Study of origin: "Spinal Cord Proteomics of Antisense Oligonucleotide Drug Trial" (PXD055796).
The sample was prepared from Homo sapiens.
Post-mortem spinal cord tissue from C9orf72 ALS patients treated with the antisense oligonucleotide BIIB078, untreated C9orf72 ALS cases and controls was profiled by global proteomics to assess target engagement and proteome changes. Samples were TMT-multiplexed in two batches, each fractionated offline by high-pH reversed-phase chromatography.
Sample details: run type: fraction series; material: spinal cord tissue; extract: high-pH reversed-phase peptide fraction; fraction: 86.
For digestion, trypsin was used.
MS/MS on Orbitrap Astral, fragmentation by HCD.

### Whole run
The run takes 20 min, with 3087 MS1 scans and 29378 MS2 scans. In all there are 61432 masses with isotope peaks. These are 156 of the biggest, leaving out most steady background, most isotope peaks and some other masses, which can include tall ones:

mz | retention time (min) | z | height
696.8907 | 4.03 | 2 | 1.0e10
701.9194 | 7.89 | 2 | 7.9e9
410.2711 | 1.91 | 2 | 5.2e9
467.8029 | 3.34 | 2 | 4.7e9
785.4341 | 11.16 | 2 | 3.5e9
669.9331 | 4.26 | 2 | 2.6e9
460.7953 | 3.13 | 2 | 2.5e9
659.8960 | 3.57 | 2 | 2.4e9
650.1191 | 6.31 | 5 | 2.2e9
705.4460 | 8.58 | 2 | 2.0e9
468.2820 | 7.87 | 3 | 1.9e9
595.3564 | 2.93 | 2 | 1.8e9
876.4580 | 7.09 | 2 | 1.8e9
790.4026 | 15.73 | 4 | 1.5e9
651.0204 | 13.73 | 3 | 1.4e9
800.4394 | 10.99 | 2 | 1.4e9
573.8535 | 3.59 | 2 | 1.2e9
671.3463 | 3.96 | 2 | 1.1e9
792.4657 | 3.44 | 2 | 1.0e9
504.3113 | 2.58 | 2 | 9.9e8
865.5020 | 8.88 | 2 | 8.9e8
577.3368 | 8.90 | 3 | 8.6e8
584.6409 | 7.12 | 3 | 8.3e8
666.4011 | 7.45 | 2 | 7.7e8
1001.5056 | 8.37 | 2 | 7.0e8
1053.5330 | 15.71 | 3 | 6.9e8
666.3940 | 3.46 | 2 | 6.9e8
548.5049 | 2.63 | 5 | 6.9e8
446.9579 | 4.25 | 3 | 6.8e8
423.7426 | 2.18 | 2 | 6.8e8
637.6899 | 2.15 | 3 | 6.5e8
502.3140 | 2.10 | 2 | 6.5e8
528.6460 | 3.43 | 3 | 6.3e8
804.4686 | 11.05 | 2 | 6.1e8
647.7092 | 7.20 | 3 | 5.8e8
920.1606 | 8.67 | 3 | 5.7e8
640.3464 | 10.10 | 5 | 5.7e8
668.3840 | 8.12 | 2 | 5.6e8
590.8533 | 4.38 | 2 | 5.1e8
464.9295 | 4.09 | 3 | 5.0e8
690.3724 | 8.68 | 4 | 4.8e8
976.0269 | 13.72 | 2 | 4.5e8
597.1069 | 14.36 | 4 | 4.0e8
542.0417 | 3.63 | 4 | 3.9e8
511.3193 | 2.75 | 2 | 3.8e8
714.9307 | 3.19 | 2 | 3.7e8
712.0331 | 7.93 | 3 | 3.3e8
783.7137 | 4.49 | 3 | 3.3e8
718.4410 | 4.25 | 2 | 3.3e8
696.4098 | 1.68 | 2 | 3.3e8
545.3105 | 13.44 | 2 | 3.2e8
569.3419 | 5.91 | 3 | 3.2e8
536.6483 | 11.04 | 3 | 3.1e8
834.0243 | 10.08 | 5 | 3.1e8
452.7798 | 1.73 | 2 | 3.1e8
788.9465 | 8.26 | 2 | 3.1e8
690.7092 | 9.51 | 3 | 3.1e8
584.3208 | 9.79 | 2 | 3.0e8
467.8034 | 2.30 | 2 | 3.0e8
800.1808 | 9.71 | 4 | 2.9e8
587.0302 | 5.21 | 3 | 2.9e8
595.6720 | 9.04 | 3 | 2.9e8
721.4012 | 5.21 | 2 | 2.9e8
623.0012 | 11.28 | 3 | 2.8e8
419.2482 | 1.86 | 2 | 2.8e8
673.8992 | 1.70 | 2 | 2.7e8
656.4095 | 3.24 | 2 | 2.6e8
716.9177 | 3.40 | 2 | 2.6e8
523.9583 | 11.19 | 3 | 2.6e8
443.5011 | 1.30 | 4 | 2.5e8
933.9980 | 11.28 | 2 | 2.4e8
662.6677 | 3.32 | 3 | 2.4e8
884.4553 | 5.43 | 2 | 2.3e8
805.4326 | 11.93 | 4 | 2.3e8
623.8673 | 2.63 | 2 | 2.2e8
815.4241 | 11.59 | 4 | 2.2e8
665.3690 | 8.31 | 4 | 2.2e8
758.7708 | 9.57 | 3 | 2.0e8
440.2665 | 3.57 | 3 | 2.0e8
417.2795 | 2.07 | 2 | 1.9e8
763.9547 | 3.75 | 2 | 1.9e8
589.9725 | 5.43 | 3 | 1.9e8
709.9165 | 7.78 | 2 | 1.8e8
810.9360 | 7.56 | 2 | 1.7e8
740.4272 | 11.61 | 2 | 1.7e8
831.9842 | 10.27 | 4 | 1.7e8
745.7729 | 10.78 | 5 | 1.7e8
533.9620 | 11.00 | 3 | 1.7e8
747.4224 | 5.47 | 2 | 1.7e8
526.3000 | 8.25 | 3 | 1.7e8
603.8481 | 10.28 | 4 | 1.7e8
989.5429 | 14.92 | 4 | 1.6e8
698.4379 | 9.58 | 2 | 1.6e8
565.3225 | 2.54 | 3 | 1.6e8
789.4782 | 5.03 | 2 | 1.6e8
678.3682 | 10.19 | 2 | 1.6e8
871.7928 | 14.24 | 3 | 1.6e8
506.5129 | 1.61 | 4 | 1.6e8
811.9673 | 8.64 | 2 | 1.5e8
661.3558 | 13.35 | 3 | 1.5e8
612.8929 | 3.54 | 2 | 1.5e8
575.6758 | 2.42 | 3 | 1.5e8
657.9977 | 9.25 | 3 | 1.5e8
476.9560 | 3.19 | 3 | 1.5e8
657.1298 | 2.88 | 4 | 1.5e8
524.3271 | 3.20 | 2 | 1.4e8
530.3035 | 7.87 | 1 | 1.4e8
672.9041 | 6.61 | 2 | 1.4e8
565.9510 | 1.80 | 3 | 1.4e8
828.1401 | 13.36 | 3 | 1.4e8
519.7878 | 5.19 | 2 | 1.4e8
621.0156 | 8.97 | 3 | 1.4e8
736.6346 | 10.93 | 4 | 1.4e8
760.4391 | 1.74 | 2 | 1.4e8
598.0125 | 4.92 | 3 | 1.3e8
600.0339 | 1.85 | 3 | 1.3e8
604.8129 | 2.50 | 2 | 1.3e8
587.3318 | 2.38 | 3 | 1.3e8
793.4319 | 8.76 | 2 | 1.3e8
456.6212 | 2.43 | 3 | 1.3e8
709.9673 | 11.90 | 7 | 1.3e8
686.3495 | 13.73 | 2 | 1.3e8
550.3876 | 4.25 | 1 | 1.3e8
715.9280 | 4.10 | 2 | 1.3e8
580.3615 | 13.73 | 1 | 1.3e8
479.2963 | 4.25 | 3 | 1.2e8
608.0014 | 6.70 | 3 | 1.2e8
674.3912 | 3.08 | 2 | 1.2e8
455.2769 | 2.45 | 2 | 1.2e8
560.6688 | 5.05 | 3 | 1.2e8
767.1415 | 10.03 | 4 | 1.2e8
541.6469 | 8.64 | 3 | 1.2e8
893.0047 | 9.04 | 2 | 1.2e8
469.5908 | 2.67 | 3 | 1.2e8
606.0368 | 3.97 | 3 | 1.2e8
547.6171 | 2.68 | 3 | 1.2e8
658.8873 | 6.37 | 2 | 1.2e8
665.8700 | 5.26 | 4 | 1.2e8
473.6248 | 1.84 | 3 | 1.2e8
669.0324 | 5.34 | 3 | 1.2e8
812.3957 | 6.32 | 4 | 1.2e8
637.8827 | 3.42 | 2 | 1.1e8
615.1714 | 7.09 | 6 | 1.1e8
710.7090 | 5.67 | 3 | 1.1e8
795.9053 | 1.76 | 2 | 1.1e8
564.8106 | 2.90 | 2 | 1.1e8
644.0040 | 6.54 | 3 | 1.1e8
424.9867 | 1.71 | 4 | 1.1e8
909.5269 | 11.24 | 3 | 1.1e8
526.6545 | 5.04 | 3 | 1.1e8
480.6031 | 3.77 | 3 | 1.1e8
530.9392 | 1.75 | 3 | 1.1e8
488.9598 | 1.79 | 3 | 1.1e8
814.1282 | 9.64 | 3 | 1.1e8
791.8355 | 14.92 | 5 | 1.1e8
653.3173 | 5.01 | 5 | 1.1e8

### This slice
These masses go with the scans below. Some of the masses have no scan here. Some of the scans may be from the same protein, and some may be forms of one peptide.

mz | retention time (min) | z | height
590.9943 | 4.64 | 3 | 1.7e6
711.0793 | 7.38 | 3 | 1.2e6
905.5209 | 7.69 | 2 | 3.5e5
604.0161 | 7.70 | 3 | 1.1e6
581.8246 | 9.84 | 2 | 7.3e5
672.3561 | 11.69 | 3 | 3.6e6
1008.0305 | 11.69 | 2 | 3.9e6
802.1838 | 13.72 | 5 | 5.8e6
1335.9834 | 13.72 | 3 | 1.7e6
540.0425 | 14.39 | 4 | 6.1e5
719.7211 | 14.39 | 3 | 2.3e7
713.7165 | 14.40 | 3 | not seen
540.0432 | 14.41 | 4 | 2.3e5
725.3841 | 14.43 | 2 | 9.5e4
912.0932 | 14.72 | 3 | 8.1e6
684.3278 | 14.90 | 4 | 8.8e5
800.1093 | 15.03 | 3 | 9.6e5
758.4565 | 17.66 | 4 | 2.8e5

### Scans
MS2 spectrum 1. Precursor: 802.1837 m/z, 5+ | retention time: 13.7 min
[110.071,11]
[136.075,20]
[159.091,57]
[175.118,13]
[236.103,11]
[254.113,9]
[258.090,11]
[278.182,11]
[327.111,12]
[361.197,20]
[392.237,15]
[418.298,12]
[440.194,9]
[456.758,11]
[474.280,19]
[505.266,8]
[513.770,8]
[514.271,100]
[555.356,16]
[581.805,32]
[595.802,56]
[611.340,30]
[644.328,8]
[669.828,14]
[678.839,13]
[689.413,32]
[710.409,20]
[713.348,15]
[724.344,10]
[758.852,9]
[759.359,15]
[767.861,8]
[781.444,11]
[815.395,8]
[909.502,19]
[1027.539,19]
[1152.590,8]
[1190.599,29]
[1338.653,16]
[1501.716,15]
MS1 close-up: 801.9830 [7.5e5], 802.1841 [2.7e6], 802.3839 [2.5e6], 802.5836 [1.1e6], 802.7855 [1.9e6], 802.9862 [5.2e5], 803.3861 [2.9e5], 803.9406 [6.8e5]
What it could be:
1. [TMTpro]-LHLDEDYPC[Carbamidomethyl]SLVGNWNTWYGEQDQAVHLWR with an M+1 precursor - 0.95
Source protein: Protein NipSnap homolog 1 (NIPSNAP1, Q9BPW8)
Identified fragments: [(110.071, "imm H"), (136.075, "imm Y"), (159.091, "imm W"), (175.118, "y1"), (258.090, "int(PC[Carbamidomethyl])"), (278.182, "b2^2"), (361.197, "y2"), (392.237, "b4^2"), (418.298, "b1"), (456.758, "b5^2"), (474.280, "y3"), (505.266, "b6-H2O^2"), (514.271, "b6^2"), (555.356, "b2"), (595.802, "b7^2"), (611.340, "y4"), (644.328, "b8^2"), (669.828, "y11^2"), (710.409, "y5"), (724.344, "b9^2"), (758.852, "b10-H2O^2"), (759.359, "b10-H2O^2 13C"), (767.861, "b10^2"), (781.444, "y6"), (815.395, "b11-H2O^2"), (909.502, "y7"), (1027.539, "b6"), (1152.590, "y9"), (1190.599, "b7"), (1338.653, "y11"), (1501.716, "y12")]

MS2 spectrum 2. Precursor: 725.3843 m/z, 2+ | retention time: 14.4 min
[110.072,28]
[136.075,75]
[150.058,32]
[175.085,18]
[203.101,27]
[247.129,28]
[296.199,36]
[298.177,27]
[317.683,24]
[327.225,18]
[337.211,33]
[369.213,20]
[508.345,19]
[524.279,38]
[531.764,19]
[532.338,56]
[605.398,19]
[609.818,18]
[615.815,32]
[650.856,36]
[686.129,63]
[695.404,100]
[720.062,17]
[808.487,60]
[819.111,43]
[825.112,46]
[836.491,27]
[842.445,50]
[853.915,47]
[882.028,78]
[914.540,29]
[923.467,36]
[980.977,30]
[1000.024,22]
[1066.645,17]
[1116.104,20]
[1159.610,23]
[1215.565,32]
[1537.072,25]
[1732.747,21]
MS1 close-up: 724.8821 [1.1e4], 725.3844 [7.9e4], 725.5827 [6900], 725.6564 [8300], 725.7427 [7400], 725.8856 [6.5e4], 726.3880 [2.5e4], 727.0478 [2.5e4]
What it could be:
1. [TMTpro]-GGLYIVTEYM - 0.55
2. none of these - 0.45
Source protein: Tyrosine-protein kinase CSK (CSK, P41240), if the peptide is right
Identified fragments: [(136.075, "imm Y"), (150.058, "y1"), (532.338, "b3"), (695.404, "b4"), (808.487, "b5")]

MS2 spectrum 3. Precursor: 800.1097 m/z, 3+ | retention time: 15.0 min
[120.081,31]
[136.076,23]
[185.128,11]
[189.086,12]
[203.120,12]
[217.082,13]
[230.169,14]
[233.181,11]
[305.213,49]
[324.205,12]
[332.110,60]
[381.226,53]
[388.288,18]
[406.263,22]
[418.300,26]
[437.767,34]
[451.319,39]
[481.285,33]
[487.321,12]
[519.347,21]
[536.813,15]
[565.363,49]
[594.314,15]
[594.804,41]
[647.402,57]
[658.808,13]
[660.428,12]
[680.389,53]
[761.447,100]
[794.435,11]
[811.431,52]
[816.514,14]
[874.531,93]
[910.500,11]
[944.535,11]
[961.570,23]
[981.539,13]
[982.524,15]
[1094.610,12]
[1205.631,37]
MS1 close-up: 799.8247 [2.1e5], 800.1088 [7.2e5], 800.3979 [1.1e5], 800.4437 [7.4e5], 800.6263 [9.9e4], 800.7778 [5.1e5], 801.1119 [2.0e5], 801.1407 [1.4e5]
What it could be:
1. [TMTpro]-TLQNISEDVLAVMDNK[TMTpro] - 0.99
Source protein: Cytoskeleton-associated protein 5 (CKAP5, Q14008)
Identified fragments: [(185.128, "int(LA)"), (189.086, "int(SE-CO)"), (217.082, "int(SE)"), (305.213, "intact tag"), (332.110, "int(SED)"), (406.263, "b1"), (451.319, "y1"), (519.347, "b2"), (565.363, "y2"), (647.402, "b3"), (680.389, "y3"), (761.447, "b4"), (794.435, "precursor-NH3^3"), (811.431, "y4"), (874.531, "b5"), (910.500, "y5"), (944.535, "b6-NH3"), (961.570, "b6"), (981.539, "y6"), (1094.610, "y7"), (1205.631, "b8")]

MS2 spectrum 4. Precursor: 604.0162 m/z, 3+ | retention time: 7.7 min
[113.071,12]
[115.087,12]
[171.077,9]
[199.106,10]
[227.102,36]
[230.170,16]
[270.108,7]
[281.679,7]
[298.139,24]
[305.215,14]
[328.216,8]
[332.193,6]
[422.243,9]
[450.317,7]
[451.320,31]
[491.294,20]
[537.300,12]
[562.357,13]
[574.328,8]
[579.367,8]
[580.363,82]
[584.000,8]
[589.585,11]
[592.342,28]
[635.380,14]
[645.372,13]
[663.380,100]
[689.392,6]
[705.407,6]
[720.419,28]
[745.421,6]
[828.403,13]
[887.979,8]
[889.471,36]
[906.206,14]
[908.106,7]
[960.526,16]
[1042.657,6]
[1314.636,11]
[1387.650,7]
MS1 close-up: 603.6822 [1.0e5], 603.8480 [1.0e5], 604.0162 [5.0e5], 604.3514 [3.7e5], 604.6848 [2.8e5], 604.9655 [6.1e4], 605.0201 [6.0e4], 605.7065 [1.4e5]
What it could be:
1. [TMTpro]-WTAPEALREK[TMTpro] with an M+1 precursor - 0.90
Source protein: Tyrosine-protein kinase CSK (CSK, P41240)
Identified fragments: [(199.106, "int(PE-CO)"), (227.102, "int(PE)"), (281.679, "y2-H2O^2"), (298.139, "int(APE)"), (305.215, "intact tag"), (451.320, "y1"), (491.294, "b1"), (562.357, "y2-H2O"), (574.328, "b2-H2O"), (580.363, "y2"), (592.342, "b2"), (635.380, "a3"), (645.372, "b3-H2O"), (663.380, "b3"), (889.471, "b5")]

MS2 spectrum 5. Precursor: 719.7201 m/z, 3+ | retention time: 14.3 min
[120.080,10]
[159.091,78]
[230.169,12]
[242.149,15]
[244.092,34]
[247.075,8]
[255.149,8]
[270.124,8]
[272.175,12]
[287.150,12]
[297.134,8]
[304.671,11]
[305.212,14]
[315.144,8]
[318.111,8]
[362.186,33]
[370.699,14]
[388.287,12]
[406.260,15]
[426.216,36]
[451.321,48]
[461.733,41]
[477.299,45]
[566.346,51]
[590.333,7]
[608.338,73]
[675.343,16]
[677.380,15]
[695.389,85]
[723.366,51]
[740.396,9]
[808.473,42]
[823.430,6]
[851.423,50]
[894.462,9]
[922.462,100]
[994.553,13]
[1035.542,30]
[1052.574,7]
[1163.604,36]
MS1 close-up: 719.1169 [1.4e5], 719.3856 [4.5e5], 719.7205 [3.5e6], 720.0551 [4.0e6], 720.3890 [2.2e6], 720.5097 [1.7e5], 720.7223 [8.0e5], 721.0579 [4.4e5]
What it could be:
1. [TMTpro]-TAMDQALQWLEDK[TMTpro] - 0.99
Source protein: Glutathione S-transferase theta-2B (GSTT2B, P0CG30) (or a close relative)
Identified fragments: [(159.091, "imm W"), (242.149, "int(LQ)"), (244.092, "int(DQ)"), (247.075, "int(MD)"), (287.150, "int(QW-CO)"), (305.212, "intact tag"), (315.144, "int(QW)"), (318.111, "int(AMD)"), (406.260, "b1"), (451.321, "y1"), (477.299, "b2"), (566.346, "y2"), (590.333, "b3-H2O"), (608.338, "b3"), (677.380, "y3-H2O"), (695.389, "y3"), (723.366, "b4"), (808.473, "y4"), (823.430, "a5"), (851.423, "b5"), (894.462, "a6"), (922.462, "b6"), (994.553, "y5"), (1035.542, "b7"), (1163.604, "b8")]

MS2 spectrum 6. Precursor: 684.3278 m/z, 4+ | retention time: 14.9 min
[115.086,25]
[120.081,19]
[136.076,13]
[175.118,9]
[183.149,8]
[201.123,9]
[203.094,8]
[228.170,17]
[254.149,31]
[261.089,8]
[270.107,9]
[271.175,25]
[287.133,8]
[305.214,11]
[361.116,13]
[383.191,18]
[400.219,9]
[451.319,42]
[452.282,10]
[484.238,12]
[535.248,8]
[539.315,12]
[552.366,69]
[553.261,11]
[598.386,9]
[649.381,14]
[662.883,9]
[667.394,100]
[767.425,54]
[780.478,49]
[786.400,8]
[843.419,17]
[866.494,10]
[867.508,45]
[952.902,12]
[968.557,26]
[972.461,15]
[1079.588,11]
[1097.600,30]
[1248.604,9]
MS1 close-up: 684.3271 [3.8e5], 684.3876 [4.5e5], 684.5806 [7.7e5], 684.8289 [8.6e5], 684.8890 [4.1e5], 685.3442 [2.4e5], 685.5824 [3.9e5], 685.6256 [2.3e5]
What it could be:
1. [TMTpro]-FSLDVC[Carbamidomethyl]EAMEYLEGNNFVHR - 0.90
Source protein: Tyrosine-protein kinase CSK (CSK, P41240)
Identified fragments: [(120.081, "imm F"), (136.076, "imm Y"), (175.118, "y1"), (305.214, "intact tag"), (361.116, "int(C[Carbamidomethyl]EA)"), (452.282, "b1"), (539.315, "b2"), (767.425, "b4"), (786.400, "y6"), (843.419, "y7"), (866.494, "b5"), (972.461, "y8"), (1248.604, "y10")]

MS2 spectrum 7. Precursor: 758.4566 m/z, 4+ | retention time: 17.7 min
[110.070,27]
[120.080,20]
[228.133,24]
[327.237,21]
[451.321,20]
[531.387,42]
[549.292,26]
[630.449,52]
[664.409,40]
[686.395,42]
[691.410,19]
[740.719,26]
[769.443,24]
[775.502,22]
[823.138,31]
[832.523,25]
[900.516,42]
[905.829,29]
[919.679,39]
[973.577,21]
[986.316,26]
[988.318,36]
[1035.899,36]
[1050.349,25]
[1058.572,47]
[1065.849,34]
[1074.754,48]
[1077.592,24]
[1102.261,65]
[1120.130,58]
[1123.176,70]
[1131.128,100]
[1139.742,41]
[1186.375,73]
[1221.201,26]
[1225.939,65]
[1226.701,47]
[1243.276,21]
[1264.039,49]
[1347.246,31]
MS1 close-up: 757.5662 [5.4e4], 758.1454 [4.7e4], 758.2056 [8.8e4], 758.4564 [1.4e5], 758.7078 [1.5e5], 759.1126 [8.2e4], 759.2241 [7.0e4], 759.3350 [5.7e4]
What it could be:
1. [TMTpro]-ILVQQTLNILQQLAVAM[Oxidation]GPNIK[TMTpro] with an M+1 precursor - 0.60
2. none of these - 0.40
Source protein: Cytoskeleton-associated protein 5 (CKAP5, Q14008), if the peptide is right
Identified fragments: [(451.321, "y1"), (531.387, "b2"), (630.449, "b3"), (775.502, "y4"), (832.523, "y5")]

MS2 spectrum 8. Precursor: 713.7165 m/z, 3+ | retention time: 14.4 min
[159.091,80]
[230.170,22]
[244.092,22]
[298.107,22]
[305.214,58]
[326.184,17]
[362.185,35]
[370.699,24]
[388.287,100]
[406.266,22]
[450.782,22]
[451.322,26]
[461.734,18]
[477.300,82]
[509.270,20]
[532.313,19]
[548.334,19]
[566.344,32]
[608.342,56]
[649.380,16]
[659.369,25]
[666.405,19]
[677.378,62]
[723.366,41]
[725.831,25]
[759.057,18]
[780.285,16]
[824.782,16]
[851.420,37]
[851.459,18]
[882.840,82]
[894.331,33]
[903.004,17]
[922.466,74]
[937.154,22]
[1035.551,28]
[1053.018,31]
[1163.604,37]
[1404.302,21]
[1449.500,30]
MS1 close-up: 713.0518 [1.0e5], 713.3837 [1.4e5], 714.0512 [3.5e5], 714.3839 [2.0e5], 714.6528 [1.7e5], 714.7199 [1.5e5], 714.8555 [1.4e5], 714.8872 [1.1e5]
What it could be:
1. [TMTpro]-TAMDQALQWLED[Dehydrated]K[TMTpro] - 0.45
2. [TMTpro]-TAMDQALQWLE[Dehydrated]DK[TMTpro] - 0.40
Same sequence; the site is what is uncertain.
Source protein: Glutathione S-transferase theta-2B (GSTT2B, P0CG30) (or a close relative)
Identified fragments (top candidate): [(159.091, "imm W"), (244.092, "int(DQ)"), (305.214, "intact tag"), (406.266, "b1"), (451.322, "y1"), (477.300, "b2"), (548.334, "y2"), (608.342, "b3"), (659.369, "y3-H2O"), (677.378, "y3"), (723.366, "b4"), (851.420, "b5"), (922.466, "b6"), (1035.551, "b7"), (1163.604, "b8")]

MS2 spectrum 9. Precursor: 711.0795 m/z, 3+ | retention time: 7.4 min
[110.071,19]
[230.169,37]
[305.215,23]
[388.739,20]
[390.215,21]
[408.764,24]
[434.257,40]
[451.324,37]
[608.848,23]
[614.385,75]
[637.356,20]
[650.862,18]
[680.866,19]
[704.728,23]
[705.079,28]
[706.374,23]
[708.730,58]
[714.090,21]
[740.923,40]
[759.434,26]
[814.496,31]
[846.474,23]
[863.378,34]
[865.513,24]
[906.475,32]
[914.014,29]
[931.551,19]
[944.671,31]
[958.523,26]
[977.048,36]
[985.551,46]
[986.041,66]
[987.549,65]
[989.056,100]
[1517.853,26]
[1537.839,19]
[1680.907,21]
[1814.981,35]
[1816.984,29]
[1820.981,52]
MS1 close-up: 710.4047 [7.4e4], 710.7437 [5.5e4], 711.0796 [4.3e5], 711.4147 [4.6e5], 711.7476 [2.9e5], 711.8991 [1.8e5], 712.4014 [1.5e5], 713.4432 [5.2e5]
What it could be:
1. [TMTpro]-ELIRDEGVTSLYK[TMTpro] - 0.99
Source protein: Mitochondrial carnitine/acylcarnitine carrier protein (SLC25A20, O43772)
Identified fragments: [(305.215, "intact tag"), (408.764, "b4^2"), (434.257, "b1"), (451.324, "y1"), (608.848, "b8^2"), (614.385, "y2"), (650.862, "b9-NH3^2"), (705.079, "precursor-H2O^3"), (759.434, "b11^2"), (814.496, "y4"), (931.551, "b5"), (1517.853, "b11"), (1680.907, "b12")]

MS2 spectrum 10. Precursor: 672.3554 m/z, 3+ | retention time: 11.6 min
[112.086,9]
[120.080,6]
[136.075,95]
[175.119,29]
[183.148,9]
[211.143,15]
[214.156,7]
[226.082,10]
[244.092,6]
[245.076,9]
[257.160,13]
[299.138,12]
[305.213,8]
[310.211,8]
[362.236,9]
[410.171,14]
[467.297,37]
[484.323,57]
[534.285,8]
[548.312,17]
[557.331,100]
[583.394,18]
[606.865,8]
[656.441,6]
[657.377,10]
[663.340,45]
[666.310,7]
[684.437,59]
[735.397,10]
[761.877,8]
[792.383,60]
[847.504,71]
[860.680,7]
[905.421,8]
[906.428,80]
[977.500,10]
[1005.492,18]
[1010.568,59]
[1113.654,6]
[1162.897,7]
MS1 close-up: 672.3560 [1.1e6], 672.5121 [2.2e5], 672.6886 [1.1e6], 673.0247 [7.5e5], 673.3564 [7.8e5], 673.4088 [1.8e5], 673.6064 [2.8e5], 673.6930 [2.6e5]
What it could be:
1. [TMTpro]-GWDENVYYTVPLVR - 0.99
Source protein: Protein NipSnap homolog 1 (NIPSNAP1, Q9BPW8)
Identified fragments: [(112.086, "imm R-NH3"), (136.075, "imm Y"), (175.119, "y1"), (183.148, "int(PL-CO)"), (211.143, "int(PL)"), (226.082, "int(EN-H2O)"), (244.092, "int(EN)"), (245.076, "int(DE)"), (257.160, "y2-NH3"), (305.213, "intact tag"), (310.211, "int(VPL)"), (362.236, "b1"), (467.297, "y4-NH3"), (484.323, "y4"), (548.312, "b2"), (583.394, "y5"), (663.340, "b3"), (684.437, "y6"), (792.383, "b4"), (847.504, "y7"), (906.428, "b5"), (977.500, "a6"), (1005.492, "b6"), (1010.568, "y8")]

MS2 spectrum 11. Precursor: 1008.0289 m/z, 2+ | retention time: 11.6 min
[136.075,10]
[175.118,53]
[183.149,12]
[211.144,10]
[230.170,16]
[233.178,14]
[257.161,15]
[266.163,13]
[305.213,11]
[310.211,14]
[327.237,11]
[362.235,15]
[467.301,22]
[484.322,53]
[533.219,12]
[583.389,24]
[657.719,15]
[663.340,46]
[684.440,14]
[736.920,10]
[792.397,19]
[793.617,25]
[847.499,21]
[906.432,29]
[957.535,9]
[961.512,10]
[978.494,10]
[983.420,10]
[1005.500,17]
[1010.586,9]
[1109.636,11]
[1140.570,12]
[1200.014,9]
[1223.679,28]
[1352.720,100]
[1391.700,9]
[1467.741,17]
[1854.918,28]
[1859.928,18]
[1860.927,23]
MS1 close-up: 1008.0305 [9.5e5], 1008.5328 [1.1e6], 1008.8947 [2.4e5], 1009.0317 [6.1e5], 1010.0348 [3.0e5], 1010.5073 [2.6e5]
Same neutral mass as scan 10, at another charge and at about the same time. The peaks in common include that scan's b5, b6, y1, y4, y5, y6, y7 and y8.
What it could be:
1. [TMTpro]-GWDENVYYTVPLVR - 0.99
Source protein: Protein NipSnap homolog 1 (NIPSNAP1, Q9BPW8)
Identified fragments: [(136.075, "imm Y"), (175.118, "y1"), (183.149, "int(PL-CO)"), (211.144, "int(PL)"), (257.161, "y2-NH3"), (305.213, "intact tag"), (310.211, "int(VPL)"), (362.235, "b1"), (467.301, "y4-NH3"), (484.322, "y4"), (583.389, "y5"), (663.340, "b3"), (684.440, "y6"), (792.397, "b4"), (847.499, "y7"), (906.432, "b5"), (1005.500, "b6"), (1010.586, "y8"), (1109.636, "y9"), (1223.679, "y10"), (1352.720, "y11"), (1467.741, "y12")]

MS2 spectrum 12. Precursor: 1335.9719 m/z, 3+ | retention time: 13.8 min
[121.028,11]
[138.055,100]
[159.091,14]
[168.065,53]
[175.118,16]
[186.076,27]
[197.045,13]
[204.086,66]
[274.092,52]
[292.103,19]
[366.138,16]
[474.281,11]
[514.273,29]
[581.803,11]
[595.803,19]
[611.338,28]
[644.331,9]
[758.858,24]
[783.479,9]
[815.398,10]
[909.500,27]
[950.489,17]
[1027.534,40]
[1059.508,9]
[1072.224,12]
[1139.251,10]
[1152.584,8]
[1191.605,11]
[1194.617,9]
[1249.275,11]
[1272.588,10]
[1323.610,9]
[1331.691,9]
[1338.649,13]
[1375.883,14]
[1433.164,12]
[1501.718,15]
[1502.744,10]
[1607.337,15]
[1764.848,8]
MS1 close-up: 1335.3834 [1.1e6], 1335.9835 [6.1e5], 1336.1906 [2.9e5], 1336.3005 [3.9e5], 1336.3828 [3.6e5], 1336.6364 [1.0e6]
What it could be:
1. [TMTpro]-LHLDEDYPC[Carbamidomethyl]SLVGNWNTWYGEQDQAVHLWR - 0.90
Source protein: Protein NipSnap homolog 1 (NIPSNAP1, Q9BPW8)
Identified fragments: [(159.091, "imm W"), (175.118, "y1"), (474.281, "y3"), (514.273, "b6^2"), (595.803, "b7^2"), (611.338, "y4"), (644.331, "b8^2"), (758.858, "b10-H2O^2"), (815.398, "b11-H2O^2"), (909.500, "y7"), (1027.534, "b6"), (1152.584, "y9"), (1338.649, "y11"), (1501.718, "y12")]

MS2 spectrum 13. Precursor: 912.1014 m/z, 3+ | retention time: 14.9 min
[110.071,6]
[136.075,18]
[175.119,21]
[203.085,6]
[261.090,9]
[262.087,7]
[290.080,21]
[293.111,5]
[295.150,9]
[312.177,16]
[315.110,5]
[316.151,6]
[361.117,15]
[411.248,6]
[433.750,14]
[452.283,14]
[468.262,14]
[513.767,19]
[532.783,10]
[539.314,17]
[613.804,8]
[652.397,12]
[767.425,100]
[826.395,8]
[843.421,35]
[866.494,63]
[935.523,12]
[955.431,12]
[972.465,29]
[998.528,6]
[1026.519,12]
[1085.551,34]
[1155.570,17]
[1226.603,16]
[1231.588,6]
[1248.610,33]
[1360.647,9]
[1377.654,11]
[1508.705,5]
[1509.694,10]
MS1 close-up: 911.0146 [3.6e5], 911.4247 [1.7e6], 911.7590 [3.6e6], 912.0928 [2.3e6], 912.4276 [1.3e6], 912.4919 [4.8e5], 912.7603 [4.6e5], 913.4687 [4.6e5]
The same neutral mass as scan 6, in a different charge state and at about the same time. Shared peaks include that scan's b1, b2, b4, b5, y1, y7, y8 and y10.
What it could be:
1. [TMTpro]-FSLDVC[Carbamidomethyl]EAMEYLEGNNFVHR - 0.99
Source protein: Tyrosine-protein kinase CSK (CSK, P41240)
Identified fragments: [(110.071, "imm H"), (136.075, "imm Y"), (175.119, "y1"), (203.085, "int(AM)"), (261.090, "int(ME)"), (262.087, "int(C[Carbamidomethyl]E-CO)"), (290.080, "int(C[Carbamidomethyl]E)"), (293.111, "int(EY)"), (295.150, "y2-NH3"), (312.177, "y2"), (316.151, "int(SLD)"), (361.117, "int(C[Carbamidomethyl]EA)"), (411.248, "y3"), (452.283, "b1"), (539.314, "b2"), (652.397, "b3"), (767.425, "b4"), (826.395, "y7-NH3"), (843.421, "y7"), (866.494, "b5"), (955.431, "y8-NH3"), (972.465, "y8"), (998.528, "a6"), (1026.519, "b6"), (1085.551, "y9"), (1155.570, "b7"), (1226.603, "b8"), (1231.588, "y10-NH3"), (1248.610, "y10"), (1377.654, "y11"), (1508.705, "y12")]

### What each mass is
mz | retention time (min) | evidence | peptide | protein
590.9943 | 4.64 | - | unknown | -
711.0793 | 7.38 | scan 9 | [TMTpro]-ELIRDEGVTSLYK[TMTpro] | SLC25A20
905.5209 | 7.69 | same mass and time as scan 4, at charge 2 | [TMTpro]-WTAPEALREK[TMTpro] with an M+1 precursor | CSK
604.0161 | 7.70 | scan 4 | [TMTpro]-WTAPEALREK[TMTpro] with an M+1 precursor | CSK
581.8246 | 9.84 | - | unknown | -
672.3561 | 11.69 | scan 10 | [TMTpro]-GWDENVYYTVPLVR | NIPSNAP1
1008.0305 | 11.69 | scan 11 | [TMTpro]-GWDENVYYTVPLVR | NIPSNAP1
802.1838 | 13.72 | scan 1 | [TMTpro]-LHLDEDYPC[Carbamidomethyl]SLVGNWNTWYGEQDQAVHLWR with an M+1 precursor | NIPSNAP1
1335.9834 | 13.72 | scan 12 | [TMTpro]-LHLDEDYPC[Carbamidomethyl]SLVGNWNTWYGEQDQAVHLWR | NIPSNAP1
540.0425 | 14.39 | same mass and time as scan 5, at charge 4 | [TMTpro]-TAMDQALQWLEDK[TMTpro] | GSTT2B (or a close relative)
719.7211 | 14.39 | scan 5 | [TMTpro]-TAMDQALQWLEDK[TMTpro] | GSTT2B (or a close relative)
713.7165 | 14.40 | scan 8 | [TMTpro]-TAMDQALQWLED[Dehydrated]K[TMTpro] (site uncertain) | GSTT2B (or a close relative)
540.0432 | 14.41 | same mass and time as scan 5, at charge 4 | [TMTpro]-TAMDQALQWLEDK[TMTpro] | GSTT2B (or a close relative)
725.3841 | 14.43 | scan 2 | [TMTpro]-GGLYIVTEYM (uncertain) | CSK, if the peptide is right
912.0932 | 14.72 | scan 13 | [TMTpro]-FSLDVC[Carbamidomethyl]EAMEYLEGNNFVHR | CSK
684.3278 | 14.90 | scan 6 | [TMTpro]-FSLDVC[Carbamidomethyl]EAMEYLEGNNFVHR | CSK
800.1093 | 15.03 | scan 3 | [TMTpro]-TLQNISEDVLAVMDNK[TMTpro] | CKAP5
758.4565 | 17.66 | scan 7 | [TMTpro]-ILVQQTLNILQQLAVAM[Oxidation]GPNIK[TMTpro] with an M+1 precursor (uncertain) | CKAP5, if the peptide is right

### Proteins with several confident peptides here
- Scans 1, 10, 11 and 12: 2 peptides of Protein NipSnap homolog 1 (NIPSNAP1, Q9BPW8). These scans cover residues 98-127 and 255-268 of its 284 residues.
- Scans 4, 6 and 13: 2 peptides of Tyrosine-protein kinase CSK (CSK, P41240). These scans cover residues 294-313 and 352-361 of its 450 residues. Scan 2 may belong here too.